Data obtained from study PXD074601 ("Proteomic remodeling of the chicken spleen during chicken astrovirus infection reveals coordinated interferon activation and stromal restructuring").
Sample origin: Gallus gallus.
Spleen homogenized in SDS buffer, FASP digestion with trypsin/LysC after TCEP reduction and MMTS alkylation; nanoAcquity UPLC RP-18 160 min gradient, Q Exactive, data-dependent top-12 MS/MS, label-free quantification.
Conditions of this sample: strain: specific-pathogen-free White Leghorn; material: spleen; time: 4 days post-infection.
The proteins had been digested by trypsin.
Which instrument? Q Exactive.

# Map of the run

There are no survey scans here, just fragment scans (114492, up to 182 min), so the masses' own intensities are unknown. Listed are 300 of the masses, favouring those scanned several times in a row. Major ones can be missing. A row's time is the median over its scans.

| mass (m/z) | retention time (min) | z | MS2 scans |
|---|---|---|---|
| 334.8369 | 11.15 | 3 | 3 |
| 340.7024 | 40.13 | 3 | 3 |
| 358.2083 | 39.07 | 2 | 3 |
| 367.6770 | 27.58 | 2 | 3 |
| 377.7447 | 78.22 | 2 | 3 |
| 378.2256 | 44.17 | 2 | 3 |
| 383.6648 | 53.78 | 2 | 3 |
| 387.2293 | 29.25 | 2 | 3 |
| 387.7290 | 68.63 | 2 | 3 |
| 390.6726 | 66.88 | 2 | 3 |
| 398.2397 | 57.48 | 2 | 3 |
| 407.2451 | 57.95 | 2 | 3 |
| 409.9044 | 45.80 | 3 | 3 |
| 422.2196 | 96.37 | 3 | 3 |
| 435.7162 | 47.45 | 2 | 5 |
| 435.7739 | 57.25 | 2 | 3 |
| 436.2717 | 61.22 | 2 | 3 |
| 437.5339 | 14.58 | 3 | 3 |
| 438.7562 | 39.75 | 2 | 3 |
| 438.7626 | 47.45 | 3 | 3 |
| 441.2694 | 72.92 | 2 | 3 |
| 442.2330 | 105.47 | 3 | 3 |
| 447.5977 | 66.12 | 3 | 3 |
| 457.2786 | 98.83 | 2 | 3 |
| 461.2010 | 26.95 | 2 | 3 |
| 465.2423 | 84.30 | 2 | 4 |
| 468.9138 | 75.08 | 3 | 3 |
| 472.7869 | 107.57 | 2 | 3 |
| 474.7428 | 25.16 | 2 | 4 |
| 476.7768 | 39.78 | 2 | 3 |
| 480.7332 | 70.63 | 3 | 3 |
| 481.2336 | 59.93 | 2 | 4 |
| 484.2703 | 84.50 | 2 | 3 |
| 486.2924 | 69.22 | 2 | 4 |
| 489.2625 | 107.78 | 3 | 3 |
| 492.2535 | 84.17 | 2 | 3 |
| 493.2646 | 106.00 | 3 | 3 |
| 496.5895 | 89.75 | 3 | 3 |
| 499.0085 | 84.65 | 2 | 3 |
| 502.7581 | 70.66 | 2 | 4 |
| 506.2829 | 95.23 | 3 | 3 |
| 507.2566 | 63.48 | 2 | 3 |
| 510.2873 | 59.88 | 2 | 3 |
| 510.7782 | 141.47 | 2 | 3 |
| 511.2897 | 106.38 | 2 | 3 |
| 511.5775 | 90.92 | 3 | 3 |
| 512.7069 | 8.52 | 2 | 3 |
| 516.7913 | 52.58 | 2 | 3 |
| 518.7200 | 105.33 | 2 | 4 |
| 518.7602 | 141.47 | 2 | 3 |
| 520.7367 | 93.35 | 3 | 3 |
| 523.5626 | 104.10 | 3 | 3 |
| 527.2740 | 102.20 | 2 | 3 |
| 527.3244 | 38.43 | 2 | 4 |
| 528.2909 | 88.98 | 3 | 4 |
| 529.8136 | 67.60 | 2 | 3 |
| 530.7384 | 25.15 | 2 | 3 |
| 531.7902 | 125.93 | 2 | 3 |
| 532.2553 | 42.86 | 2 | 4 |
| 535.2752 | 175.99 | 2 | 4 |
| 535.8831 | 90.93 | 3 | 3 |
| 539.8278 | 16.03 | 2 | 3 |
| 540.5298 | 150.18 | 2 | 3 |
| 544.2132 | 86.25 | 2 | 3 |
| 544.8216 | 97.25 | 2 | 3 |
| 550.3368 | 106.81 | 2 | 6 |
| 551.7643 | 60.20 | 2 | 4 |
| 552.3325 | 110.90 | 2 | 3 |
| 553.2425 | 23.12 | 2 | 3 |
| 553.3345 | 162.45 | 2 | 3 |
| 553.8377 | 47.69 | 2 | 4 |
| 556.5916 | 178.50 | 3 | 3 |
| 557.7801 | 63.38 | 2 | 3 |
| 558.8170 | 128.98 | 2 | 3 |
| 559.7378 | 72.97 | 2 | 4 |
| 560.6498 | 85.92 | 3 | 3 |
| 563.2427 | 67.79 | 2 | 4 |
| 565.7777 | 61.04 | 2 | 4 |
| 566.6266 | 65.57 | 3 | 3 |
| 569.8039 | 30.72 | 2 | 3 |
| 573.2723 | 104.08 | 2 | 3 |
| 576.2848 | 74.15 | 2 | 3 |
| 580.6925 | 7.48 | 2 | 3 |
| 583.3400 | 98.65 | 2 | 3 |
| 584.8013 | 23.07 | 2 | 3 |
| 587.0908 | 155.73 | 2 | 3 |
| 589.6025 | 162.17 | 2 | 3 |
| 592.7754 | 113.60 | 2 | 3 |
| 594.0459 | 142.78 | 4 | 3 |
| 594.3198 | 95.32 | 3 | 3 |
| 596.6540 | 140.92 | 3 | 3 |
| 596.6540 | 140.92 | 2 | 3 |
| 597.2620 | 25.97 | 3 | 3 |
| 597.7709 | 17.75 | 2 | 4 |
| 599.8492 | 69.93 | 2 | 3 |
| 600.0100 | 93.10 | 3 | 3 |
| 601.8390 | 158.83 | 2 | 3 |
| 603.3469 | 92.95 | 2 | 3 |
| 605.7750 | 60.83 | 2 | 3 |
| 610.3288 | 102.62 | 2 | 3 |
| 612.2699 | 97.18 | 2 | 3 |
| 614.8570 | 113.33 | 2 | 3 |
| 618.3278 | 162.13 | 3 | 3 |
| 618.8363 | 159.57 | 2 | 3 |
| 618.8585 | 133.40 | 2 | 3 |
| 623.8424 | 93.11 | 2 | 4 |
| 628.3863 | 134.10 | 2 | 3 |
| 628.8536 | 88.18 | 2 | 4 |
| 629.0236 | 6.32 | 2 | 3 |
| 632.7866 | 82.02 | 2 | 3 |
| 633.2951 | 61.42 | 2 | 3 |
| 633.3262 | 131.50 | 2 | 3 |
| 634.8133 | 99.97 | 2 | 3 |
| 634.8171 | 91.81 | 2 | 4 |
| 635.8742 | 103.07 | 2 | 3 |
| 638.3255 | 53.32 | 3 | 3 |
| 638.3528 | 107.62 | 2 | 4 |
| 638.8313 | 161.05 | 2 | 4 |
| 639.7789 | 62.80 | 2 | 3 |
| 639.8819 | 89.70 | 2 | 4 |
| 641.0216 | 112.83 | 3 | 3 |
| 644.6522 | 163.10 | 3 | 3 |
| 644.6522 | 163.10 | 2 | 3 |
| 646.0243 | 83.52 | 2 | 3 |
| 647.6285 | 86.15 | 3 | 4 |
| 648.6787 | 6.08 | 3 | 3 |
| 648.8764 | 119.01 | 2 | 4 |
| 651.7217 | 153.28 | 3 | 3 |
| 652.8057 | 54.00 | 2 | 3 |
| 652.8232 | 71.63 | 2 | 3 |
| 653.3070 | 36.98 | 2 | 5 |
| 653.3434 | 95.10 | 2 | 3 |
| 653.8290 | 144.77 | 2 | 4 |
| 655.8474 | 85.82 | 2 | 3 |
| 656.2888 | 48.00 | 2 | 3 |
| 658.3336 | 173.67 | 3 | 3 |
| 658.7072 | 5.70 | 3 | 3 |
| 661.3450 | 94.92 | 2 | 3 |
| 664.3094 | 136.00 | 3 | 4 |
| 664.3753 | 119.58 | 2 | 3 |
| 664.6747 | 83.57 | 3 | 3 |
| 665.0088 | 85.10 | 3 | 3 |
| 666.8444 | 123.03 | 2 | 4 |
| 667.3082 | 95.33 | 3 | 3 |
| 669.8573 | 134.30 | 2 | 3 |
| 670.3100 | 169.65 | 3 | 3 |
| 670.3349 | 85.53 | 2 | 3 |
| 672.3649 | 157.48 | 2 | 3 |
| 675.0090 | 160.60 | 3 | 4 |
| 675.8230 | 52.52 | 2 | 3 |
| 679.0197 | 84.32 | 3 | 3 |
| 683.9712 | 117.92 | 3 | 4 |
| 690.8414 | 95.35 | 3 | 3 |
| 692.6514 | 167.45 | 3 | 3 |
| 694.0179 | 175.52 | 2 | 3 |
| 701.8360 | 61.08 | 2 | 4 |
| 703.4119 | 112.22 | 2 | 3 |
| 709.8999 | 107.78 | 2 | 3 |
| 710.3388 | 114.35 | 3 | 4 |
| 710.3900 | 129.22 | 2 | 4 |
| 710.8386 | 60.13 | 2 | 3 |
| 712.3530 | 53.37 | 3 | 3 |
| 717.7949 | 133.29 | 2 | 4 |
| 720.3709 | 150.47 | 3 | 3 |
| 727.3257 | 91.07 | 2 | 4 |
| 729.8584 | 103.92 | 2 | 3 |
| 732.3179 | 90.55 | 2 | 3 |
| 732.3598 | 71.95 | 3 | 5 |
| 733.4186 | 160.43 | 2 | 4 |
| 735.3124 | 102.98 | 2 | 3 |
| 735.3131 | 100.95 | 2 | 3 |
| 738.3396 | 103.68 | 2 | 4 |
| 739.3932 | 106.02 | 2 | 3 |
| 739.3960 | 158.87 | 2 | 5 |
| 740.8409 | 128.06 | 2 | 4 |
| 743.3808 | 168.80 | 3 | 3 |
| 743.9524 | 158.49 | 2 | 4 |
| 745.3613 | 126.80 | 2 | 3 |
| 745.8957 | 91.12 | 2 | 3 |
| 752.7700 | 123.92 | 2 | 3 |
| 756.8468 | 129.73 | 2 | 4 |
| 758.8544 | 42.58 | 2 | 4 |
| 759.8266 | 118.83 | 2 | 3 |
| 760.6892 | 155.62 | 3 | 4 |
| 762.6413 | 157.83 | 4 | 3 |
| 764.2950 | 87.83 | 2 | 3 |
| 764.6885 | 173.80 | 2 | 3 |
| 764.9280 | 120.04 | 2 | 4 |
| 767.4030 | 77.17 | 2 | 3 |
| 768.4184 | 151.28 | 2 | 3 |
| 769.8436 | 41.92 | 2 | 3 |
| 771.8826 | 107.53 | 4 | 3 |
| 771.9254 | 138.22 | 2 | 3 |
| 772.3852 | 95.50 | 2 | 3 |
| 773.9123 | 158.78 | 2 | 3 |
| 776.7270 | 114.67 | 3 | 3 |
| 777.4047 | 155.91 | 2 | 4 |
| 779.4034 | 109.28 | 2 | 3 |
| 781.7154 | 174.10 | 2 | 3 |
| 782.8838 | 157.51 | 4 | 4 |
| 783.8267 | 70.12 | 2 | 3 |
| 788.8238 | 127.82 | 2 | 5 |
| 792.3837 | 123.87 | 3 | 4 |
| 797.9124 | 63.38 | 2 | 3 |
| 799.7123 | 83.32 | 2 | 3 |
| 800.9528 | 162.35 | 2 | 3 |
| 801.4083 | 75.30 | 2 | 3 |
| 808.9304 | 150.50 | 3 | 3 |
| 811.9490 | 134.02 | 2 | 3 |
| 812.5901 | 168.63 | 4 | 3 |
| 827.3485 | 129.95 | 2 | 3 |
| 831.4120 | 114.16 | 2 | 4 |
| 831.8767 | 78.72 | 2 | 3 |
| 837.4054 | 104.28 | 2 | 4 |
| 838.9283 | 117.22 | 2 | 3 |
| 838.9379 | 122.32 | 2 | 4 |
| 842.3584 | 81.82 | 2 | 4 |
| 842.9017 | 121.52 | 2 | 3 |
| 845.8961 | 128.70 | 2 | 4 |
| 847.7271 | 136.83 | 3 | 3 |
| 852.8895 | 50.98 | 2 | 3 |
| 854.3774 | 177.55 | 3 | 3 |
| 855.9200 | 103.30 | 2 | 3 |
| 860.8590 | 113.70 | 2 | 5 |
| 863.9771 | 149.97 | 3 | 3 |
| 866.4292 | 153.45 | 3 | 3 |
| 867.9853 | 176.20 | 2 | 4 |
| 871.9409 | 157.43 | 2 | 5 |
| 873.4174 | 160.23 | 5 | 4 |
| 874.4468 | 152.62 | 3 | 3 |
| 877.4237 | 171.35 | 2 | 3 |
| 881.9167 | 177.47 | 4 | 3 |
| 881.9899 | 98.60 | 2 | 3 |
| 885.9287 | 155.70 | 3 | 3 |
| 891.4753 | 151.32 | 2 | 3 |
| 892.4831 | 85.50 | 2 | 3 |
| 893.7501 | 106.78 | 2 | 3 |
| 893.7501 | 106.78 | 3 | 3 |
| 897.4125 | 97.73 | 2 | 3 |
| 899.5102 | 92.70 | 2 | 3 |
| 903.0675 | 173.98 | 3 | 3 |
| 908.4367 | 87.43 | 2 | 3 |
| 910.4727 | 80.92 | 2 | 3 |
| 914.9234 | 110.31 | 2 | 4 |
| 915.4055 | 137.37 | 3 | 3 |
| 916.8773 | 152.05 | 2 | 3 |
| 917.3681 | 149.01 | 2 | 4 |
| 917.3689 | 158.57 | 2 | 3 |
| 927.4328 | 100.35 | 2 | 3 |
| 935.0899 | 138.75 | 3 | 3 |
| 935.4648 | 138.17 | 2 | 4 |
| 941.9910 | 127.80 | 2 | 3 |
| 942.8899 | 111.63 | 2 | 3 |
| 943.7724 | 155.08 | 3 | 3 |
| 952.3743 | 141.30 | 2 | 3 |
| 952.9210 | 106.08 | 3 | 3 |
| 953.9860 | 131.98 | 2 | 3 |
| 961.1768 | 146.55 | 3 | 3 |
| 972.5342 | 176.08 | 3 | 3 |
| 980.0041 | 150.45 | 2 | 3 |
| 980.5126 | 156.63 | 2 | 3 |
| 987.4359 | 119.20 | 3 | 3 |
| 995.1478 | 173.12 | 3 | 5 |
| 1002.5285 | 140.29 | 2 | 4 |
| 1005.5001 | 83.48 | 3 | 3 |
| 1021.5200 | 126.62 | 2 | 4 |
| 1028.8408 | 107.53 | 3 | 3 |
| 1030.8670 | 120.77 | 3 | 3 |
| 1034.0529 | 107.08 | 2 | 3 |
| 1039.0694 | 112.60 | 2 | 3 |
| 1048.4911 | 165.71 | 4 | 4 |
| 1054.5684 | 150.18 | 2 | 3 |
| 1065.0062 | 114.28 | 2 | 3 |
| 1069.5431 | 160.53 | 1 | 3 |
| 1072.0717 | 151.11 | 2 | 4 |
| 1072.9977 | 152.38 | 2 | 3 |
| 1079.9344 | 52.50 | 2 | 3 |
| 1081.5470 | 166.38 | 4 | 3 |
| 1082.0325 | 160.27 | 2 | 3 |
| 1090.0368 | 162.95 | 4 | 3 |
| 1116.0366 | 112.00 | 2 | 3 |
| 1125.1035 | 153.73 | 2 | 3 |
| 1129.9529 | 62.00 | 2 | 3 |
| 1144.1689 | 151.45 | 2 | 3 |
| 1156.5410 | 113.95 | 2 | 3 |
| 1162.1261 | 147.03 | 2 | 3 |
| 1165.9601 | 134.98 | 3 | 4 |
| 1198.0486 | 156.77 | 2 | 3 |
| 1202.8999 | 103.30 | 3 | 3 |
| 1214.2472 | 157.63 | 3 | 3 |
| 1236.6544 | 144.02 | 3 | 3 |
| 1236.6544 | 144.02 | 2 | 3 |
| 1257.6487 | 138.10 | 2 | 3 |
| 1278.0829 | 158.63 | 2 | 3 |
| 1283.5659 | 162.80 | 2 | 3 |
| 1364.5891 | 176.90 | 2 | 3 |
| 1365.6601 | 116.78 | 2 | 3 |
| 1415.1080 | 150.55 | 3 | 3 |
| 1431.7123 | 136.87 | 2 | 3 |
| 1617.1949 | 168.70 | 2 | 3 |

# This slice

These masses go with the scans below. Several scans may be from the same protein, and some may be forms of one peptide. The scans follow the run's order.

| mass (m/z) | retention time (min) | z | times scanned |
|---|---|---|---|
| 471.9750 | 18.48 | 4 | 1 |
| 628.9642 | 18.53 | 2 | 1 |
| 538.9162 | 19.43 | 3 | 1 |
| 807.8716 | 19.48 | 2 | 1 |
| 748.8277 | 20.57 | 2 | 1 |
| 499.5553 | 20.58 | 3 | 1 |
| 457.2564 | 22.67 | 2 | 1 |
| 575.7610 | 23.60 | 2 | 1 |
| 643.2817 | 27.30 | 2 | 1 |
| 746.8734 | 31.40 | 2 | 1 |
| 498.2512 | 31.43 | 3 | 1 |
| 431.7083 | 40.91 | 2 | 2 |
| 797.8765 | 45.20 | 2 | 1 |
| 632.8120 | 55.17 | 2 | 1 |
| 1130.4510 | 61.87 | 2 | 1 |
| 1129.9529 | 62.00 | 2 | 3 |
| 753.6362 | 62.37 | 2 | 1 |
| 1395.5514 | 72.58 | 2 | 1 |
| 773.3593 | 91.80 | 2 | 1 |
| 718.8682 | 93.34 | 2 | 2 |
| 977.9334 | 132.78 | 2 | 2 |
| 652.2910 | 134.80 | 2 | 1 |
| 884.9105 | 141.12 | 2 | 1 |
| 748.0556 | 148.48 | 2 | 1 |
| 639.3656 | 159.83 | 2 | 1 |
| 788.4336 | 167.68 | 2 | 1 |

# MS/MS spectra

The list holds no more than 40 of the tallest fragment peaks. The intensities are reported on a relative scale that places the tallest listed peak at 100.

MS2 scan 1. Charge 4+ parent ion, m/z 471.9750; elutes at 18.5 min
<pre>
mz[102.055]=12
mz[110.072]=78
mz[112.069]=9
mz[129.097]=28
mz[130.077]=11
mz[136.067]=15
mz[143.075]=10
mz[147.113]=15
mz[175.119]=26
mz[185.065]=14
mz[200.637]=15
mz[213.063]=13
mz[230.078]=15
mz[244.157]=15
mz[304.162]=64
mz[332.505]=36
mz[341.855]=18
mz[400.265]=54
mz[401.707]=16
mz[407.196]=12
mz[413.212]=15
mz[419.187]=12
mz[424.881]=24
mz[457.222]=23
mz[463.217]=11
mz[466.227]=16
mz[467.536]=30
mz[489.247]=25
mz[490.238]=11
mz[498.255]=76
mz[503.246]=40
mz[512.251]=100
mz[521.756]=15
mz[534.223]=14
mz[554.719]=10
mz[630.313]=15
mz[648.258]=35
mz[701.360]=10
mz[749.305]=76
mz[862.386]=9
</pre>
Ranked matches:
- NRKPSDSTHITNDDER, 0.90
Peaks accounted for: 102.055: imm E; 110.072: imm H; 175.119: y1; 230.078: internal ND; 304.162: y2; 413.212: b11+++; 419.187: y3; 503.246: b9-H2O++; 512.251: b9++; 648.258: y5; 749.305: y6; 862.386: y7

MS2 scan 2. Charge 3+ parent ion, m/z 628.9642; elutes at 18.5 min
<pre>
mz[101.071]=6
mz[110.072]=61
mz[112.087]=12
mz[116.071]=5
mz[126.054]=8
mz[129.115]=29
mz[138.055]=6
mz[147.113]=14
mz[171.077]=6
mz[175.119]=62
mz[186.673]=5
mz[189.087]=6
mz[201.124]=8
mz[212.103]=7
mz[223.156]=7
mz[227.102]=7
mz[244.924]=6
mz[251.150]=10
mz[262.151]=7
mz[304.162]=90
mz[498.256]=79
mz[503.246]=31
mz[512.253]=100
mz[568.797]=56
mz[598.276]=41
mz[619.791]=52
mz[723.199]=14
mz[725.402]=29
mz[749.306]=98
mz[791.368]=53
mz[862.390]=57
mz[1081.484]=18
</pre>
Same neutral mass as scan 1, in a different charge state and at about the same time. The peaks in common include that scan's b9++, y1, y2, y6 and y7.
Ranked matches:
- NRKPSDSTHITNDDER, 0.90
Peaks accounted for: 110.072: imm H; 112.087: imm R-NH3; 129.115: imm R; 171.077: internal ST-H2O; 175.119: y1; 189.087: internal ST; 223.156: internal HI-CO; 251.150: internal HI; 304.162: y2; 503.246: b9-H2O++; 512.253: b9++; 568.797: b10++; 749.306: y6; 791.368: b14++; 862.390: y7

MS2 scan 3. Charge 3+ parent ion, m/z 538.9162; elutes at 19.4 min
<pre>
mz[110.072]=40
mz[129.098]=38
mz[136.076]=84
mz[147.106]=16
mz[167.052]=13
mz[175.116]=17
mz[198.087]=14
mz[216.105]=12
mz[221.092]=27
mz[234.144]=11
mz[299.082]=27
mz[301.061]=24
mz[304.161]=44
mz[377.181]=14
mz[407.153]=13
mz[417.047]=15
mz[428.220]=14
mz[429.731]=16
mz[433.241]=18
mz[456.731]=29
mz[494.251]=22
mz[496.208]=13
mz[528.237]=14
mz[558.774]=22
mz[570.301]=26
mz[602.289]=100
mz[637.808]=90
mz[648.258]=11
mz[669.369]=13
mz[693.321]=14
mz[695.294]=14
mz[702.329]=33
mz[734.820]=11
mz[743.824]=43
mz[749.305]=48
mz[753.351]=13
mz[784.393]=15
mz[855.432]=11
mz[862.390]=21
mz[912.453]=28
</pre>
Relative to scan 2, the neutral mass is about 270.14 Da lighter. Shared peaks include scan 2's y1, y2, y6 and y7. Shifted by that mass, divided by the ion's charge: that scan's b9++ to 377.181 (b7++ here).
Ranked matches:
- KPSDSTHITNDDER, 0.99
Peaks accounted for: 110.072: imm H; 175.116: y1; 304.161: y2; 377.181: b7++; 648.258: y5; 695.294: y12++; 734.820: y13-H2O++; 743.824: y13++; 749.305: y6; 753.351: b7; 862.390: y7

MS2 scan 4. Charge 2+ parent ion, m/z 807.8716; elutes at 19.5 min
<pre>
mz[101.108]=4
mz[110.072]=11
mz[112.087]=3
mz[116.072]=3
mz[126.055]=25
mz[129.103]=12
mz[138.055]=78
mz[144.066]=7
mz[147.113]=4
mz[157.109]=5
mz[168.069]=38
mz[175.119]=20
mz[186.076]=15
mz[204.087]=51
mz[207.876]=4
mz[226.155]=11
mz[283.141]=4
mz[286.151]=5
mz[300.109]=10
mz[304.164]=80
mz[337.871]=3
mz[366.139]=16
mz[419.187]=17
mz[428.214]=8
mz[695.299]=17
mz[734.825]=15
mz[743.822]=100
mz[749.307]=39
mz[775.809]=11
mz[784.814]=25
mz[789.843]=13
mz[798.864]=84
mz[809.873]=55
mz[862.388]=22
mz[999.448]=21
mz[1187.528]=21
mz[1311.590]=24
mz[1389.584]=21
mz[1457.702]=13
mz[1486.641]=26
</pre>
Same neutral mass as scan 3, at another charge and at about the same time. Recurring here: that scan's y1, y2, y6, y7, y12++ and y13++.
Ranked matches:
- KPSDSTHITNDDER, 0.99
Peaks accounted for: 101.108: a1; 110.072: imm H; 112.087: imm R-NH3; 157.109: y1-H2O; 175.119: y1; 226.155: b2; 286.151: y2-H2O; 304.164: y2; 419.187: y3; 428.214: b4; 695.299: y12++; 734.825: y13-H2O++; 743.822: y13++; 749.307: y6; 798.864: prec-H2O++; 862.388: y7; 999.448: y8; 1187.528: y10; 1311.590: b12; 1389.584: y12; 1486.641: y13

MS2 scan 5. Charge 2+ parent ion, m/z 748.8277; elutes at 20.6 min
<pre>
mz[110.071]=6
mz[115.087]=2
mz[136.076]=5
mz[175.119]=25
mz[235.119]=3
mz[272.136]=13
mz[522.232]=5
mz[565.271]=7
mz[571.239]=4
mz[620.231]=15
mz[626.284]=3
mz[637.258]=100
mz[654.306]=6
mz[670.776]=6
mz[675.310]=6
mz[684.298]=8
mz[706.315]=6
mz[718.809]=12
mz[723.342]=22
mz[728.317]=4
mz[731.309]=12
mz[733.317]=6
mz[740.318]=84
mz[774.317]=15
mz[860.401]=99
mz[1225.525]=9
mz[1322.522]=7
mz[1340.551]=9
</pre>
Ranked matches:
- RDYSDHPSGGSYR, 0.99
Peaks accounted for: 110.071: imm H; 136.076: imm Y; 175.119: y1; 235.119: internal HP; 272.136: b2; 522.232: b4; 571.239: b11-H2O++; 620.231: b5-NH3; 626.284: y6; 637.258: b5; 670.776: y12++; 706.315: y7-NH3; 723.342: y7; 740.318: prec-NH3++; 774.317: b6; 860.401: y8; 1225.525: y11; 1340.551: y12

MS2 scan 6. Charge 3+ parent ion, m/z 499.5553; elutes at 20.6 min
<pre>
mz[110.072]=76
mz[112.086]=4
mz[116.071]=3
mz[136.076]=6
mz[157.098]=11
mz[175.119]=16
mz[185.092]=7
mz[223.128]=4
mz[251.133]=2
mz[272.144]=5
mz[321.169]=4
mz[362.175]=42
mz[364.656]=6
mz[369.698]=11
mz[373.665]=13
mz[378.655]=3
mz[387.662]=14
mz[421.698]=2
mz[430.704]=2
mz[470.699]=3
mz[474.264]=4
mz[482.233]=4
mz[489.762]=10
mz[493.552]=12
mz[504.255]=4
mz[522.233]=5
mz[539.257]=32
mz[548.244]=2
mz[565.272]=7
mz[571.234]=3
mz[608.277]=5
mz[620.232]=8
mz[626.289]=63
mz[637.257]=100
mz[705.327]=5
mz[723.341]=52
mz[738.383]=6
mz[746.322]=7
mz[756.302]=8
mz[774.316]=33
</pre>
Same neutral mass as scan 5, in a different charge state and at about the same time. The peaks in common include scan 5's b4, b5, b6, y1, y6 and y7.
Ranked matches:
- RDYSDHPSGGSYR, 0.99
Peaks accounted for: 110.072: imm H; 112.086: imm R-NH3; 136.076: imm Y; 157.098: internal PS-CO; 175.119: y1; 185.092: internal PS; 362.175: y7++; 378.655: b6-H2O++; 387.662: b6++; 421.698: y8-H2O++; 430.704: y8++; 470.699: b8-H2O++; 482.233: y4; 493.552: prec-H2O+++; 522.233: b4; 539.257: y5; 571.234: b11-H2O++; 608.277: y6-H2O; 620.232: b5-NH3; 626.289: y6; 637.257: b5; 705.327: y7-H2O; 723.341: y7; 746.322: a6; 756.302: b6-H2O; 774.316: b6

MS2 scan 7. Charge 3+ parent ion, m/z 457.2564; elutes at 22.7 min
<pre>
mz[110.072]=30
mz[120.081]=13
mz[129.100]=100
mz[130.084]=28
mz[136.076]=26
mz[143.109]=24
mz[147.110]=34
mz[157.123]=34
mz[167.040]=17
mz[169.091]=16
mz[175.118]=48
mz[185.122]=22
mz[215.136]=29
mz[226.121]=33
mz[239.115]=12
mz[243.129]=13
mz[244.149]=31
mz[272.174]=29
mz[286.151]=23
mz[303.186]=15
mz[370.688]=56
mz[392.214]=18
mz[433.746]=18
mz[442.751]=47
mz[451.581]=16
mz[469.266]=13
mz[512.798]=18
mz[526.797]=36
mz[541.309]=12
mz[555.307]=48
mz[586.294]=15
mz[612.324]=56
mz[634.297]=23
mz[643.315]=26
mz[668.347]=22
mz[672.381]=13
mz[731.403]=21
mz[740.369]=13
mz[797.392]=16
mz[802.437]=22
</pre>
Ranked matches:
- RREEVLTPAGNK, 0.90
Peaks accounted for: 130.084: y1-NH3; 226.121: internal PAG; 286.151: b4++; 433.746: b7-H2O++; 442.751: b7++; 451.581: prec-NH3+++; 526.797: b9++; 555.307: b10++; 612.324: b11++

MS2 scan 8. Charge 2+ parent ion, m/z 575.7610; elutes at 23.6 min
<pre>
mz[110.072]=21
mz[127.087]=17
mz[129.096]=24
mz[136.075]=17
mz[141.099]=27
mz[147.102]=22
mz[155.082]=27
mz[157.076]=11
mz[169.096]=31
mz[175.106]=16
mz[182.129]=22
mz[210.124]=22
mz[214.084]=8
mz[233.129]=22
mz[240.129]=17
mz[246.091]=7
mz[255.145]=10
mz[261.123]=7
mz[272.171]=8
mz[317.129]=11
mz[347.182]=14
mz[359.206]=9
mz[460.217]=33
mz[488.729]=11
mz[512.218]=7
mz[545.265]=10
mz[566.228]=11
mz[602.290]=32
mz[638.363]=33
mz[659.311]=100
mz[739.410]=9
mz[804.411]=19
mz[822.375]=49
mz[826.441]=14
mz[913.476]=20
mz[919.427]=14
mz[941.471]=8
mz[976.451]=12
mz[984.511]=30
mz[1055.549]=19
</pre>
Ranked matches:
- SSGPYGGGESPR, 0.99
Peaks accounted for: 136.075: imm Y; 214.084: b3-H2O; 255.145: y2-NH3; 272.171: y2; 359.206: y3; 460.217: y9++; 488.729: y10++; 545.265: y5; 602.290: y6; 659.311: y7; 822.375: y8; 919.427: y9; 976.451: y10

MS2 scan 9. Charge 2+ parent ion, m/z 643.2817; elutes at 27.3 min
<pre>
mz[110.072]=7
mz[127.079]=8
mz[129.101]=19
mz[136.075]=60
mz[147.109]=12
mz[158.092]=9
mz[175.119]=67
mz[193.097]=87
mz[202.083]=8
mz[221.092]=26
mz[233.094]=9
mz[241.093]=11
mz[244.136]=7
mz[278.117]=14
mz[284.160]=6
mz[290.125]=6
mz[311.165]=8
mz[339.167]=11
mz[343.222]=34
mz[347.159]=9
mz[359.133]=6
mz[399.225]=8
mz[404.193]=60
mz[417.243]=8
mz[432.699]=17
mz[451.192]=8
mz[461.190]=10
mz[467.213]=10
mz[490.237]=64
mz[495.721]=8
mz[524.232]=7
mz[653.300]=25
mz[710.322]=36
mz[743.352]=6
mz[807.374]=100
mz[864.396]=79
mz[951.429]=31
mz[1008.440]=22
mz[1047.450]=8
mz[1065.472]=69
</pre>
Ranked matches:
- GYGGSGPGYSGGNR, 0.99
Peaks accounted for: 136.075: imm Y; 158.092: y1-NH3; 175.119: y1; 193.097: a2; 202.083: internal GGS; 221.092: b2; 278.117: b3; 404.193: y8++; 432.699: y9++; 467.213: y10-H2O++; 490.237: y5; 495.721: y11-H2O++; 524.232: y12-H2O++; 653.300: y6; 710.322: y7; 807.374: y8; 864.396: y9; 951.429: y10; 1065.472: y12

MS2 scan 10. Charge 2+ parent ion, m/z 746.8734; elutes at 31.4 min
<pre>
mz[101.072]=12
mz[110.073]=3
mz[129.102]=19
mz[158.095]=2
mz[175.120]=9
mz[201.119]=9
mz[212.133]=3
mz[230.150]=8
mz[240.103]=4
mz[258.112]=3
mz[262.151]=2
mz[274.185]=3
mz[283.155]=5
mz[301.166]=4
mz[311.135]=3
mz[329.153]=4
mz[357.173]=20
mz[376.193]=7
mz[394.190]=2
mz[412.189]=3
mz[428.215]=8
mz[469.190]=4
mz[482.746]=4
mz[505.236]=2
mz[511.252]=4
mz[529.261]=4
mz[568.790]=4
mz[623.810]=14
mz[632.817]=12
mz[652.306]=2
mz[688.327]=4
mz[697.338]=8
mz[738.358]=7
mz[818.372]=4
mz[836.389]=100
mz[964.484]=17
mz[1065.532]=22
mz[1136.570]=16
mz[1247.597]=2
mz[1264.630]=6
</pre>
Ranked matches:
- VEQATKPSFESGGR, 0.99
Peaks accounted for: 101.072: imm Q; 158.095: y1-NH3; 175.120: y1; 230.150: internal TK; 357.173: b3; 376.193: y4; 428.215: b4; 482.746: y9++; 505.236: y5; 511.252: b5-H2O; 529.261: b5; 568.790: y11++; 623.810: y12-H2O++; 632.817: y12++; 652.306: y6; 688.327: y13-H2O++; 697.338: y13++; 738.358: prec-NH3++; 818.372: y8-H2O; 836.389: y8; 964.484: y9; 1065.532: y10; 1136.570: y11; 1247.597: y12-NH3; 1264.630: y12

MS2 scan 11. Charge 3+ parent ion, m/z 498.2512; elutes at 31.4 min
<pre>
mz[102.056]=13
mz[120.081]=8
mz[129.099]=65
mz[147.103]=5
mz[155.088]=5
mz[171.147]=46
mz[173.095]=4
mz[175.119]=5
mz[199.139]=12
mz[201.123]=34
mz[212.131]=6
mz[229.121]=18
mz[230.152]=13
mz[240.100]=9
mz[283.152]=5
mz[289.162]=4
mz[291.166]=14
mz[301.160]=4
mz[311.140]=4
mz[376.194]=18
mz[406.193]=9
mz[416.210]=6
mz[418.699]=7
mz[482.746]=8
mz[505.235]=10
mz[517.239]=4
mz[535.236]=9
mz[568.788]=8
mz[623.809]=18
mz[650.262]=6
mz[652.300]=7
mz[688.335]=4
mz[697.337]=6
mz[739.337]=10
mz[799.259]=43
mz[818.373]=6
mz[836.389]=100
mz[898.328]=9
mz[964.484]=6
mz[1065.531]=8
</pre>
Same neutral mass as scan 10, in a different charge state and at about the same time. Shared peaks include that scan's y5, y6, y8, y9, y9++, y10, y11++ and y13++.
Ranked matches:
- VEQATKPSFESGGR, 0.99
Peaks accounted for: 102.056: imm E; 120.081: imm F; 175.119: y1; 201.123: a2; 229.121: b2; 230.152: internal TK; 289.162: y3; 376.194: y4; 418.699: y8++; 482.746: y9++; 505.235: y5; 568.788: y11++; 623.809: y12-H2O++; 652.300: y6; 688.335: y13-H2O++; 697.337: y13++; 739.337: y7; 818.373: y8-H2O; 836.389: y8; 964.484: y9; 1065.531: y10

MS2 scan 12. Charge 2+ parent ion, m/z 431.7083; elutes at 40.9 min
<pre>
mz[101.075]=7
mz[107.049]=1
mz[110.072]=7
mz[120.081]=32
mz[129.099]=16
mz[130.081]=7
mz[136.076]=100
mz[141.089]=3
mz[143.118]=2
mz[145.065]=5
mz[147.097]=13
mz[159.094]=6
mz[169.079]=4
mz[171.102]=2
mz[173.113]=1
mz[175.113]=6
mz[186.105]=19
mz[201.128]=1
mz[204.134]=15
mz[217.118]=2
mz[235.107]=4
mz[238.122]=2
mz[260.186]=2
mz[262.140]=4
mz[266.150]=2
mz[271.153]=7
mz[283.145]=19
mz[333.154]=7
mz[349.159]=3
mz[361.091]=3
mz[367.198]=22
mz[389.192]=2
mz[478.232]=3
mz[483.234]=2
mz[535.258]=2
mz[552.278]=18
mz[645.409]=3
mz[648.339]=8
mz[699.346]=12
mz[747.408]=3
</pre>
Ranked matches:
- YFGQYGK, 0.90
Peaks accounted for: 120.081: imm F; 136.076: imm Y; 204.134: y2; 283.145: a2; 333.154: internal FGQ; 367.198: y3; 478.232: y4-NH3; 535.258: y5-NH3; 552.278: y5; 699.346: y6

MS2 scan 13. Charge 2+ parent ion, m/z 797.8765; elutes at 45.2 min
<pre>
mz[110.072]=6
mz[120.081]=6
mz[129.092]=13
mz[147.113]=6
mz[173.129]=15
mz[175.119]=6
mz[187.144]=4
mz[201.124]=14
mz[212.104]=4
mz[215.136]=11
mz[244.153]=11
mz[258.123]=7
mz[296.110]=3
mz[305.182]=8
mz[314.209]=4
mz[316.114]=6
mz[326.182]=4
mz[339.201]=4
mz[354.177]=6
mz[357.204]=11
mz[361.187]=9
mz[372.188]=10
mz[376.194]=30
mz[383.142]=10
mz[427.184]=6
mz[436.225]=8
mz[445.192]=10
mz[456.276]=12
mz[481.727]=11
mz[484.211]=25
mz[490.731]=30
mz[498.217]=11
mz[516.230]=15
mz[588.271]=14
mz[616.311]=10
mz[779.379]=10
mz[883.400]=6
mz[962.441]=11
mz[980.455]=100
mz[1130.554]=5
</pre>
Ranked matches:
- SIEDAVPGHTPN(deam)GGSR, 0.98
Peaks accounted for: 110.072: imm H; 173.129: a2; 175.119: y1; 201.124: b2; 316.114: internal EDA; 376.194: y4; 427.184: b4-H2O; 445.192: b4; 481.727: y10-H2O++; 490.731: y10++; 498.217: b5-H2O; 516.230: b5; 588.271: y6; 883.400: y9; 962.441: y10-H2O; 980.455: y10

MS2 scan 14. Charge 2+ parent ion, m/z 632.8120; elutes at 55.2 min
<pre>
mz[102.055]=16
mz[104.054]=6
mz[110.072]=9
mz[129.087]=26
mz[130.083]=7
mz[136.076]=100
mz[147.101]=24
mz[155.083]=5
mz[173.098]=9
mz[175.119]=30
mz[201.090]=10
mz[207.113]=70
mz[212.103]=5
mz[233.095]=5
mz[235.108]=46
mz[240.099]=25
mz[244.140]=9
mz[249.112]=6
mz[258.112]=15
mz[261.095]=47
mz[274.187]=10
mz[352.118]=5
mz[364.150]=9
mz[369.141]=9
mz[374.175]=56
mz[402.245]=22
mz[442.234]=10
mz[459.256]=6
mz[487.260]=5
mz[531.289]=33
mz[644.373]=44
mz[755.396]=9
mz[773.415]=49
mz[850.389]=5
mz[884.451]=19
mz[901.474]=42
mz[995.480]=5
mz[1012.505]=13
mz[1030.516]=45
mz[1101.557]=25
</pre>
Ranked matches:
- YAEQELEQVR, 0.99
Peaks accounted for: 102.055: imm E; 136.076: imm Y; 175.119: y1; 207.113: a2; 235.108: b2; 274.187: y2; 364.150: b3; 402.245: y3; 442.234: y7-H2O++; 531.289: y4; 644.373: y5; 773.415: y6; 884.451: y7-NH3; 901.474: y7; 1012.505: y8-H2O; 1030.516: y8; 1101.557: y9

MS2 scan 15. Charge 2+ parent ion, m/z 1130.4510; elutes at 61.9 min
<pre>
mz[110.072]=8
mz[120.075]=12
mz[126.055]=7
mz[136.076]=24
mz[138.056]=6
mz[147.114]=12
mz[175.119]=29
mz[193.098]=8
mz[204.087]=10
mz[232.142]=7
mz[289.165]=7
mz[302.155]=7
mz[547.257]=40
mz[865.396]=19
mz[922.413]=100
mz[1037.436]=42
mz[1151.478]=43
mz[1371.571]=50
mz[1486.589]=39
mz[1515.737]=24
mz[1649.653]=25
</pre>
Ranked matches:
- GYGGSSTYDGYNN(deam)GGGGFGGGSGGR as its M+1 isotope, 0.90
Peaks accounted for: 136.076: imm Y; 175.119: y1; 193.098: a2; 232.142: y2; 289.165: y3; 547.257: y7; 865.396: y11; 922.413: y12; 1037.436: y13; 1151.478: y14; 1371.571: y16; 1486.589: y17; 1649.653: y18

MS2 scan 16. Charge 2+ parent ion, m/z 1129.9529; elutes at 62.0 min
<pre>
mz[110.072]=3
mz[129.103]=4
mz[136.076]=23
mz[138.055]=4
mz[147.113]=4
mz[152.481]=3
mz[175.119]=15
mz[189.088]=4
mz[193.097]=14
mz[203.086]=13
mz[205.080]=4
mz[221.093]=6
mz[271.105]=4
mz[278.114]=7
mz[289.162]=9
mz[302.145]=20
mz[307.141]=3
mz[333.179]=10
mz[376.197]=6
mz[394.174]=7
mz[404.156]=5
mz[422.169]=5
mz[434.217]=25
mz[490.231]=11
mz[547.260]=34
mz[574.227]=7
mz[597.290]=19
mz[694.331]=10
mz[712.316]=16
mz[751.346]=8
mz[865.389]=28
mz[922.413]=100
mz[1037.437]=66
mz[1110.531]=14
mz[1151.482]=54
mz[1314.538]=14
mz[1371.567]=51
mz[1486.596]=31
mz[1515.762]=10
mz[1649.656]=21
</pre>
Ranked matches:
- GYGGSSTYDGYNN(deam)GGGGFGGGSGGR, 0.99
Peaks accounted for: 136.076: imm Y; 175.119: y1; 189.088: internal ST; 193.097: a2; 221.093: b2; 278.114: b3; 289.162: y3; 376.197: y4; 394.174: a5; 404.156: b5-H2O; 422.169: b5; 490.231: y6; 547.260: y7; 694.331: y8; 751.346: y9; 865.389: y11; 922.413: y12; 1037.437: y13; 1151.482: y14; 1314.538: y15; 1371.567: y16; 1486.596: y17; 1649.656: y18

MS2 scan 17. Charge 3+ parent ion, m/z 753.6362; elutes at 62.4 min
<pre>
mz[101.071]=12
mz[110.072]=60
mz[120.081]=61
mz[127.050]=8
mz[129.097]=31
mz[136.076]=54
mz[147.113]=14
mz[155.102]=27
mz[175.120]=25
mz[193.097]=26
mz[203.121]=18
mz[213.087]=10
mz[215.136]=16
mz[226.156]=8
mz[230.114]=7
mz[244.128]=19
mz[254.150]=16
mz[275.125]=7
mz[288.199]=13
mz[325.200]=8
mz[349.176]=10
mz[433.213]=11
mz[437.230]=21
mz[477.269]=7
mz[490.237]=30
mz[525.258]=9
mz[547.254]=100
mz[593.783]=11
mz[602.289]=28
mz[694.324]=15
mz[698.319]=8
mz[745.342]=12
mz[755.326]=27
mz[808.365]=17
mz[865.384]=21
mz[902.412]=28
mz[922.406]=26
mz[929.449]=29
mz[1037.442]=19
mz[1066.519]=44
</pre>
Same neutral mass as scan 16, at another charge and at about the same time. Recurring here: scan 16's y1, y6, y7, y8, y11, y12 and y13.
Ranked matches:
- GYGGSSTYDGYNN(deam)GGGGFGGGSGGR, 0.85
Peaks accounted for: 120.081: imm F; 136.076: imm Y; 175.120: y1; 193.097: a2; 433.213: y5; 490.237: y6; 547.254: y7; 694.324: y8; 808.365: y10; 865.384: y11; 922.406: y12; 1037.442: y13

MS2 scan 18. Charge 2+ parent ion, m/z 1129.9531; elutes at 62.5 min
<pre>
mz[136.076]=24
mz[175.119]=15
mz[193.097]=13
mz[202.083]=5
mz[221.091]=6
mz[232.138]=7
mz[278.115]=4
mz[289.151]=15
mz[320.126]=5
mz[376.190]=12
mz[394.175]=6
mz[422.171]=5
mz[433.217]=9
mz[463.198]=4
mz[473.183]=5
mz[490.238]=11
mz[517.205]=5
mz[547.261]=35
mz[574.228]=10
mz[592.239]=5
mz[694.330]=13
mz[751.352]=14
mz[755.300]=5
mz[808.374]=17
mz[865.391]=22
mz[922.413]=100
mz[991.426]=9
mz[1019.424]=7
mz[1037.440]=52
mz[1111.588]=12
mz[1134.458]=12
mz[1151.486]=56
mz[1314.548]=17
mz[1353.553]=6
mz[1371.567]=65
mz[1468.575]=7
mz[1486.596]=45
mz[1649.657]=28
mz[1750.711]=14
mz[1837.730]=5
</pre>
Same precursor as scan 16. Recurring here: that scan's y11, y12, y13, y14, y15, y16, y17 and y18.
Ranked matches:
- GYGGSSTYDGYNN(deam)GGGGFGGGSGGR, 0.99
Peaks accounted for: 136.076: imm Y; 175.119: y1; 193.097: a2; 202.083: internal GGS; 221.091: b2; 232.138: y2; 278.115: b3; 376.190: y4; 394.175: a5; 422.171: b5; 433.217: y5; 490.238: y6; 547.261: y7; 592.239: b7-H2O; 694.330: y8; 751.352: y9; 755.300: b8-H2O; 808.374: y10; 865.391: y11; 922.413: y12; 1019.424: y13-H2O; 1037.440: y13; 1134.458: y14-NH3; 1151.486: y14; 1314.548: y15; 1353.553: y16-H2O; 1371.567: y16; 1468.575: y17-H2O; 1486.596: y17; 1649.657: y18; 1750.711: y19; 1837.730: y20

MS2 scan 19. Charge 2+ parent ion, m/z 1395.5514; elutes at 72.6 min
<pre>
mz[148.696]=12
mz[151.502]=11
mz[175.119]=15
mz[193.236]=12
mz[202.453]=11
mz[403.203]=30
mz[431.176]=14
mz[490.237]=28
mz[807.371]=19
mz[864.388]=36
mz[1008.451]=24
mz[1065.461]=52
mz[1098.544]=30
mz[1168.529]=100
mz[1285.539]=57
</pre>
Ranked matches:
- GGGYGGGGDGYN(deam)GFGNDGYGGSGPGYSGGNR as its M+2 isotope, 0.75
- GGGYGGGGDGYNGFGN(deam)DGYGGSGPGYSGGNR as its M+2 isotope, 0.10
Peaks accounted for, taking the likeliest candidate: 175.119: y1; 403.203: y4; 490.237: y5; 807.371: y8; 864.388: y9; 1008.451: y11; 1065.461: y12; 1285.539: y14

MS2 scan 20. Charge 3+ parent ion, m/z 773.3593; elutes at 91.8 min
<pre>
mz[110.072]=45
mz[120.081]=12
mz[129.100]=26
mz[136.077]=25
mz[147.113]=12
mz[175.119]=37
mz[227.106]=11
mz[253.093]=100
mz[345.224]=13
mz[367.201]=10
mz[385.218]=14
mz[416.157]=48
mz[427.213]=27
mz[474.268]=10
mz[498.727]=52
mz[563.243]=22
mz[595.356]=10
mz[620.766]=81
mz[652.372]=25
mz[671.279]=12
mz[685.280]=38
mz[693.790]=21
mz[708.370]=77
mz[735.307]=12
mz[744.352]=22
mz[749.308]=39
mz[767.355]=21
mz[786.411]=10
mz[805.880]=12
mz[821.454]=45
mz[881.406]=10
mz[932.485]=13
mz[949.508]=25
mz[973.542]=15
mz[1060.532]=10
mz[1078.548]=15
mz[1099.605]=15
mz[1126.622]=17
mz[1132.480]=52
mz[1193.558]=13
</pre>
Ranked matches:
- IDRPLC(mmts)HDEDEQLSFEAVR, 0.99
Peaks accounted for: 110.072: imm H; 120.081: imm F; 175.119: y1; 253.093: internal HD; 345.224: y3; 385.218: b3; 474.268: y4; 498.727: b8++; 563.243: b9++; 595.356: b5; 620.766: b10++; 685.280: b11++; 708.370: y6; 744.352: b6; 749.308: b12++; 767.355: prec-H2O+++; 821.454: y7; 881.406: b7; 932.485: y8-NH3; 949.508: y8; 1060.532: y9-H2O; 1078.548: y9

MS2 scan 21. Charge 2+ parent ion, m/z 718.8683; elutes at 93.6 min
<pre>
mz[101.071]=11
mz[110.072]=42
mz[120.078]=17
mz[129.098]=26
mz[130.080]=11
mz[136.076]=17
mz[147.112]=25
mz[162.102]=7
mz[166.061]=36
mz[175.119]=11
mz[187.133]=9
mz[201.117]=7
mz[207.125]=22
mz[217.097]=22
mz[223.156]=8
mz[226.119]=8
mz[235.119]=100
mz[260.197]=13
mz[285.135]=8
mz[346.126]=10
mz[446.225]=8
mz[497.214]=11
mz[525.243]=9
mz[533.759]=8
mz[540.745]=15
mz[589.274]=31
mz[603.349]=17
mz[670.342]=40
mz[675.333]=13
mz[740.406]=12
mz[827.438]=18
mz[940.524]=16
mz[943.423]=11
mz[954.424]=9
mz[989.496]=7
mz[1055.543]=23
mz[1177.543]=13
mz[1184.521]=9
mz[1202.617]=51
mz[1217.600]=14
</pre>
Ranked matches: no peptide assigned

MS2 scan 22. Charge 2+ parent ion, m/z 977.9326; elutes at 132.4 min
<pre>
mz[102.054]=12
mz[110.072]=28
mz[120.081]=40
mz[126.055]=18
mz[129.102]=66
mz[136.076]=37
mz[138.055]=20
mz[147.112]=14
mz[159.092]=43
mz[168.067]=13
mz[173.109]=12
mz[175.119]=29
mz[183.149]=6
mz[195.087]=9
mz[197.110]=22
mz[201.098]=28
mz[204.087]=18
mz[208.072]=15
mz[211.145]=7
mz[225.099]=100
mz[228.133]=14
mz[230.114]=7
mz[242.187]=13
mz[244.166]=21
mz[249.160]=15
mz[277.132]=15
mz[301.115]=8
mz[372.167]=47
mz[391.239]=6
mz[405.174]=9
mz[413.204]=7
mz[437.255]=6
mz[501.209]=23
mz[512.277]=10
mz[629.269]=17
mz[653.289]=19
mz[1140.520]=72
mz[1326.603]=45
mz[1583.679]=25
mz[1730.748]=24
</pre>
Ranked matches:
- SHFEQWGTLTDC(mmts)VVMR, 0.90
Peaks accounted for: 102.054: imm E; 110.072: imm H; 120.081: imm F; 159.092: imm W; 175.119: y1; 225.099: b2; 372.167: b3; 405.174: internal FEQ; 501.209: b4; 629.269: b5; 653.289: y5; 1140.520: y10; 1326.603: y11; 1583.679: y13; 1730.748: y14

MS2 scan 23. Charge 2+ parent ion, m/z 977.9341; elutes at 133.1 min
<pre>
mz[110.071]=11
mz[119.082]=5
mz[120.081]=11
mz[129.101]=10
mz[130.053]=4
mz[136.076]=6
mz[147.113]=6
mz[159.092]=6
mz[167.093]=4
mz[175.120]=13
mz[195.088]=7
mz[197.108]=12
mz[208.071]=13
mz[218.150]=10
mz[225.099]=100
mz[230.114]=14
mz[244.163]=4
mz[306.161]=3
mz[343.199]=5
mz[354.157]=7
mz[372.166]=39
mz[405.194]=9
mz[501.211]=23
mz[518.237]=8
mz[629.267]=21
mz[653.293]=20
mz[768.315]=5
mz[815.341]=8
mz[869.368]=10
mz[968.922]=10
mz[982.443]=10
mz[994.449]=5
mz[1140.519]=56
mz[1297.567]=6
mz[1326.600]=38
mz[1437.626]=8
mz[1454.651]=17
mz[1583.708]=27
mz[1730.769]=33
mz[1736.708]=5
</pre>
The same precursor as scan 22. The peaks in common include that scan's b4, b5, y1, y5, y10, y11, y13 and y14.
Ranked matches:
- SHFEQWGTLTDC(mmts)VVMR, 0.99
Peaks accounted for: 110.071: imm H; 120.081: imm F; 159.092: imm W; 175.120: y1; 225.099: b2; 306.161: y2; 354.157: b3-H2O; 372.166: b3; 501.211: b4; 629.267: b5; 653.293: y5; 768.315: y6; 815.341: b6; 869.368: y7; 968.922: prec-H2O++; 982.443: y8; 1140.519: y10; 1326.600: y11; 1437.626: y12-NH3; 1454.651: y12; 1583.708: y13; 1730.769: y14

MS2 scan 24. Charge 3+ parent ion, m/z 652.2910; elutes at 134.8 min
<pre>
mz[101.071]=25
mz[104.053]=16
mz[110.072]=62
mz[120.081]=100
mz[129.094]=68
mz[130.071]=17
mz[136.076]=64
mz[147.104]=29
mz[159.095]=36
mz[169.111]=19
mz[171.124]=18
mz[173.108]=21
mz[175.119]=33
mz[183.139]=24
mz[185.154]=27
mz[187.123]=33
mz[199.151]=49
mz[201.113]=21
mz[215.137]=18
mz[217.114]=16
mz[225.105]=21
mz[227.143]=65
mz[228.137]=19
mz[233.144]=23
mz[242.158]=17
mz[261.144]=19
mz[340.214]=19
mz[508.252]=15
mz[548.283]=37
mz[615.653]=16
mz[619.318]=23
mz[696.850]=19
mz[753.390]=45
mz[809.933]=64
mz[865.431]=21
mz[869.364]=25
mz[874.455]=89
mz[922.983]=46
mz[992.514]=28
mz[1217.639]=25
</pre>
Ranked matches:
- SHFEQWGTLTDC(mmts)VVMR, 0.60
Peaks accounted for: 101.071: imm Q; 104.053: imm M; 110.072: imm H; 120.081: imm F; 159.095: imm W; 175.119: y1; 869.364: y7

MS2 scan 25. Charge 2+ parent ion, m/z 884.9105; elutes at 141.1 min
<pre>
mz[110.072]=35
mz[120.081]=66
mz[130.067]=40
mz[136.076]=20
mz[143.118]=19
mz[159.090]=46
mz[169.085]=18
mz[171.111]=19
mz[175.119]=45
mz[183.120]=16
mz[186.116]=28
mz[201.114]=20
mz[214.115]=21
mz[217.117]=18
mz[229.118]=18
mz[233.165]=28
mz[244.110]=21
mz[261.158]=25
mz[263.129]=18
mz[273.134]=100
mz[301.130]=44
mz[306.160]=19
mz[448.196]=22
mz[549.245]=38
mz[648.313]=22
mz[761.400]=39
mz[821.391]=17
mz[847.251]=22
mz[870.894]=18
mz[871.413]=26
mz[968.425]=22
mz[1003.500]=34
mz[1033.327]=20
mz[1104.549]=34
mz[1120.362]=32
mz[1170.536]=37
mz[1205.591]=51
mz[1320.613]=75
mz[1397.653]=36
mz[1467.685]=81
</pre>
Ranked matches:
- NWFDTTNQLVNEMR as its M+1 isotope, 0.99
Peaks accounted for: 120.081: imm F; 159.090: imm W; 175.119: y1; 273.134: a2; 301.130: b2; 306.160: y2; 448.196: b3; 549.245: y4; 648.313: y5; 761.400: y6; 1003.500: y8; 1104.549: y9; 1205.591: y10; 1320.613: y11; 1467.685: y12

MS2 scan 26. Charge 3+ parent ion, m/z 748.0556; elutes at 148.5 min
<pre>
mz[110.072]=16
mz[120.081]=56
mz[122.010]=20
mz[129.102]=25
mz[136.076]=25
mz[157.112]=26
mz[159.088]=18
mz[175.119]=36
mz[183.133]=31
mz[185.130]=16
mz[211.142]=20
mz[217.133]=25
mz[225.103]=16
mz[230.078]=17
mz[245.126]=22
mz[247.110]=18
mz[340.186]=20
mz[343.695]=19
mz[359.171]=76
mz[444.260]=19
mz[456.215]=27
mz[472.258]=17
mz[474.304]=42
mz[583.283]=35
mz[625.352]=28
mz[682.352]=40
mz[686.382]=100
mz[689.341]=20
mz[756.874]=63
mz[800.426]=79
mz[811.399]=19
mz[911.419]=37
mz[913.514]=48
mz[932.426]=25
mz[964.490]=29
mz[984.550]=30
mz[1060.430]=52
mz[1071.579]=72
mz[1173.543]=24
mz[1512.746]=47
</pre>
Ranked matches:
- VGVPFNIPLELQDEFGHATR as its M+3 isotope, 0.55
- VGVPFN(deam)IPLELQDEFGHATR as its M+2 isotope, 0.05
The 1 Da shift has two readings: isotope or deamidation.
Peaks accounted for, taking the likeliest candidate: 110.072: imm H; 120.081: imm F; 129.102: a2; 175.119: y1; 340.186: internal PLE; 359.171: internal PFN; 472.258: internal PFNI; 756.874: y13++; 932.426: y8; 1173.543: y10; 1512.746: y13

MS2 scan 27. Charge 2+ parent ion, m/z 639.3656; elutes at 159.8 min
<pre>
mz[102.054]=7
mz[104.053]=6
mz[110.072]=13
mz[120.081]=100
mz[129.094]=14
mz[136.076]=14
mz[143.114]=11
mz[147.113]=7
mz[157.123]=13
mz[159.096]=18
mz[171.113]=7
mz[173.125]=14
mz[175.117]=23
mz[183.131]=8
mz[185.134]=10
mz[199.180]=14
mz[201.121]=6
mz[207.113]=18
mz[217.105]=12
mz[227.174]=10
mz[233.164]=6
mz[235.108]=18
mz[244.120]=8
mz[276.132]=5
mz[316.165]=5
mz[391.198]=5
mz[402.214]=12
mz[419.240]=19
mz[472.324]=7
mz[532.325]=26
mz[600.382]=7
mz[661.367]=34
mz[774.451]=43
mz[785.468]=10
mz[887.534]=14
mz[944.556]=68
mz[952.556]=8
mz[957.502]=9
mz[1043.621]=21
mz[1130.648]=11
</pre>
Ranked matches:
- FSVGLLELPFR, 0.99
Peaks accounted for: 102.054: imm E; 120.081: imm F; 171.113: internal GL; 175.117: y1; 199.180: internal LL-CO; 207.113: a2; 227.174: internal LL; 235.108: b2; 316.165: b3-H2O; 391.198: b4; 402.214: y3-NH3; 419.240: y3; 532.325: y4; 661.367: y5; 774.451: y6; 887.534: y7; 944.556: y8; 1043.621: y9; 1130.648: y10

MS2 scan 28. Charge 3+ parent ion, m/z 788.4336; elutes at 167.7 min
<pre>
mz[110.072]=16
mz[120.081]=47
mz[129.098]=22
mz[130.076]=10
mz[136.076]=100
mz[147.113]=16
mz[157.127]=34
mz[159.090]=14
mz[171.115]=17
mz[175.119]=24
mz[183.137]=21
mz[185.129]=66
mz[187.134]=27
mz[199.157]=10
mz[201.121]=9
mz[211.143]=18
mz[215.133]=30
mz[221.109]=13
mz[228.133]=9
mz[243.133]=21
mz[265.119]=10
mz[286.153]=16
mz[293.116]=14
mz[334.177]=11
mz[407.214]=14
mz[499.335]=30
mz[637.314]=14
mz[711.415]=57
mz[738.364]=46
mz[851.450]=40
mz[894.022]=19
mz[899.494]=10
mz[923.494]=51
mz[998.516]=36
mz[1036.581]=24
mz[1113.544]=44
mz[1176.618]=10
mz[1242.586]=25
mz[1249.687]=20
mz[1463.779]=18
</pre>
Ranked matches:
- IALEC(mmts)PIITLNVLPDPDKPVR as its M+1 isotope, 0.90
Peaks accounted for: 175.119: y1; 185.129: b2; 499.335: y4; 711.415: y6; 894.022: y16++; 923.494: y8; 1036.581: y9; 1249.687: y11

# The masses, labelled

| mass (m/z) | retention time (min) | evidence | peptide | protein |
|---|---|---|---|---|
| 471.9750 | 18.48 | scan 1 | NRKPSDSTHITNDDER | SMCHD1 |
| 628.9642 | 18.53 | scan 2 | NRKPSDSTHITNDDER | SMCHD1 |
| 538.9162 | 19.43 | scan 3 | KPSDSTHITNDDER | SMCHD1 |
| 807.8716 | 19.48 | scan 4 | KPSDSTHITNDDER | SMCHD1 |
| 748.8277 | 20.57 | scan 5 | RDYSDHPSGGSYR | RBMXL1 |
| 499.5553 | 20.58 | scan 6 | RDYSDHPSGGSYR | RBMXL1 |
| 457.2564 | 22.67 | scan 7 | RREEVLTPAGNK | HNRNPA1 |
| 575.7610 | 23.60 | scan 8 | SSGPYGGGESPR | HNRNPA1 |
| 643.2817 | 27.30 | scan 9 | GYGGSGPGYSGGNR | HNRNPA1 |
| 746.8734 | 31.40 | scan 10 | VEQATKPSFESGGR | RBMXL1 |
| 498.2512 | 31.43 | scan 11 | VEQATKPSFESGGR | RBMXL1 |
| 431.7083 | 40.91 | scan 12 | YFGQYGK | HNRNPA1 |
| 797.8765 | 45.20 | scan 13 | SIEDAVPGHTPN(deam)GGSR | STIM1 |
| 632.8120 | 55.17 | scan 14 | YAEQELEQVR | STIM1 |
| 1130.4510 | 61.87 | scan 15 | GYGGSSTYDGYNN(deam)GGGGFGGGSGGR as its M+1 isotope | HNRNPA1 |
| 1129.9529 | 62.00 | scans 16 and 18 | GYGGSSTYDGYNN(deam)GGGGFGGGSGGR | HNRNPA1 |
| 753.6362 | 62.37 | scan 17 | GYGGSSTYDGYNN(deam)GGGGFGGGSGGR | HNRNPA1 |
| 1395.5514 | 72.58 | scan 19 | GGGYGGGGDGYN(deam)GFGNDGYGGSGPGYSGGNR as its M+2 isotope (uncertain) | HNRNPA1 |
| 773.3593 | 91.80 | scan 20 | IDRPLC(mmts)HDEDEQLSFEAVR | STIM1 |
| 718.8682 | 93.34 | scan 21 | no label | - |
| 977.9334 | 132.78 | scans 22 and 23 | SHFEQWGTLTDC(mmts)VVMR | HNRNPA1 |
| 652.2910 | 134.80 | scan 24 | SHFEQWGTLTDC(mmts)VVMR (uncertain) | HNRNPA1, if the peptide is right |
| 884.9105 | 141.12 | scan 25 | NWFDTTNQLVNEMR as its M+1 isotope | SMCHD1 |
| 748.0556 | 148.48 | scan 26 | VGVPFNIPLELQDEFGHATR as its M+3 isotope (uncertain) | SMCHD1, if the peptide is right |
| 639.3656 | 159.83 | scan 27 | FSVGLLELPFR | SMCHD1 |
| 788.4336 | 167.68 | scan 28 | IALEC(mmts)PIITLNVLPDPDKPVR as its M+1 isotope | SMCHD1 |

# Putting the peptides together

- Scans 1, 2, 3, 4, 25, 27 and 28: 5 peptides of Structural maintenance of chromosomes flexible hinge domain-containing protein 1 (SMCHD1, A0A8V0X257). These scans cover residues 286-301, 825-835, 1349-1369 and 1639-1652 of its 2031 residues. Scan 26 may belong here too.
- Scans 5, 6, 10 and 11: 2 peptides of RBMX like 1 (RBMXL1, F1NZD3). These scans cover residues 81-94 and 265-277 of its 385 residues.
- Scans 7, 8, 9, 12, 15, 16, 17, 18, 19, 22 and 23: 7 peptides of Heterogeneous nuclear ribonucleoprotein A1 (HNRNPA1, A0A8V0ZRC6). These scans cover residues 32-47, 124-130, 233-288, 344-355 and 391-402 of its 403 residues. Scan 24 may belong here too.
- Scans 13, 14 and 20: 3 peptides of Stromal interaction molecule 1 (STIM1, A0A8V0XCW6). These scans cover residues 42-60, 307-316 and 647-662 of its 781 residues.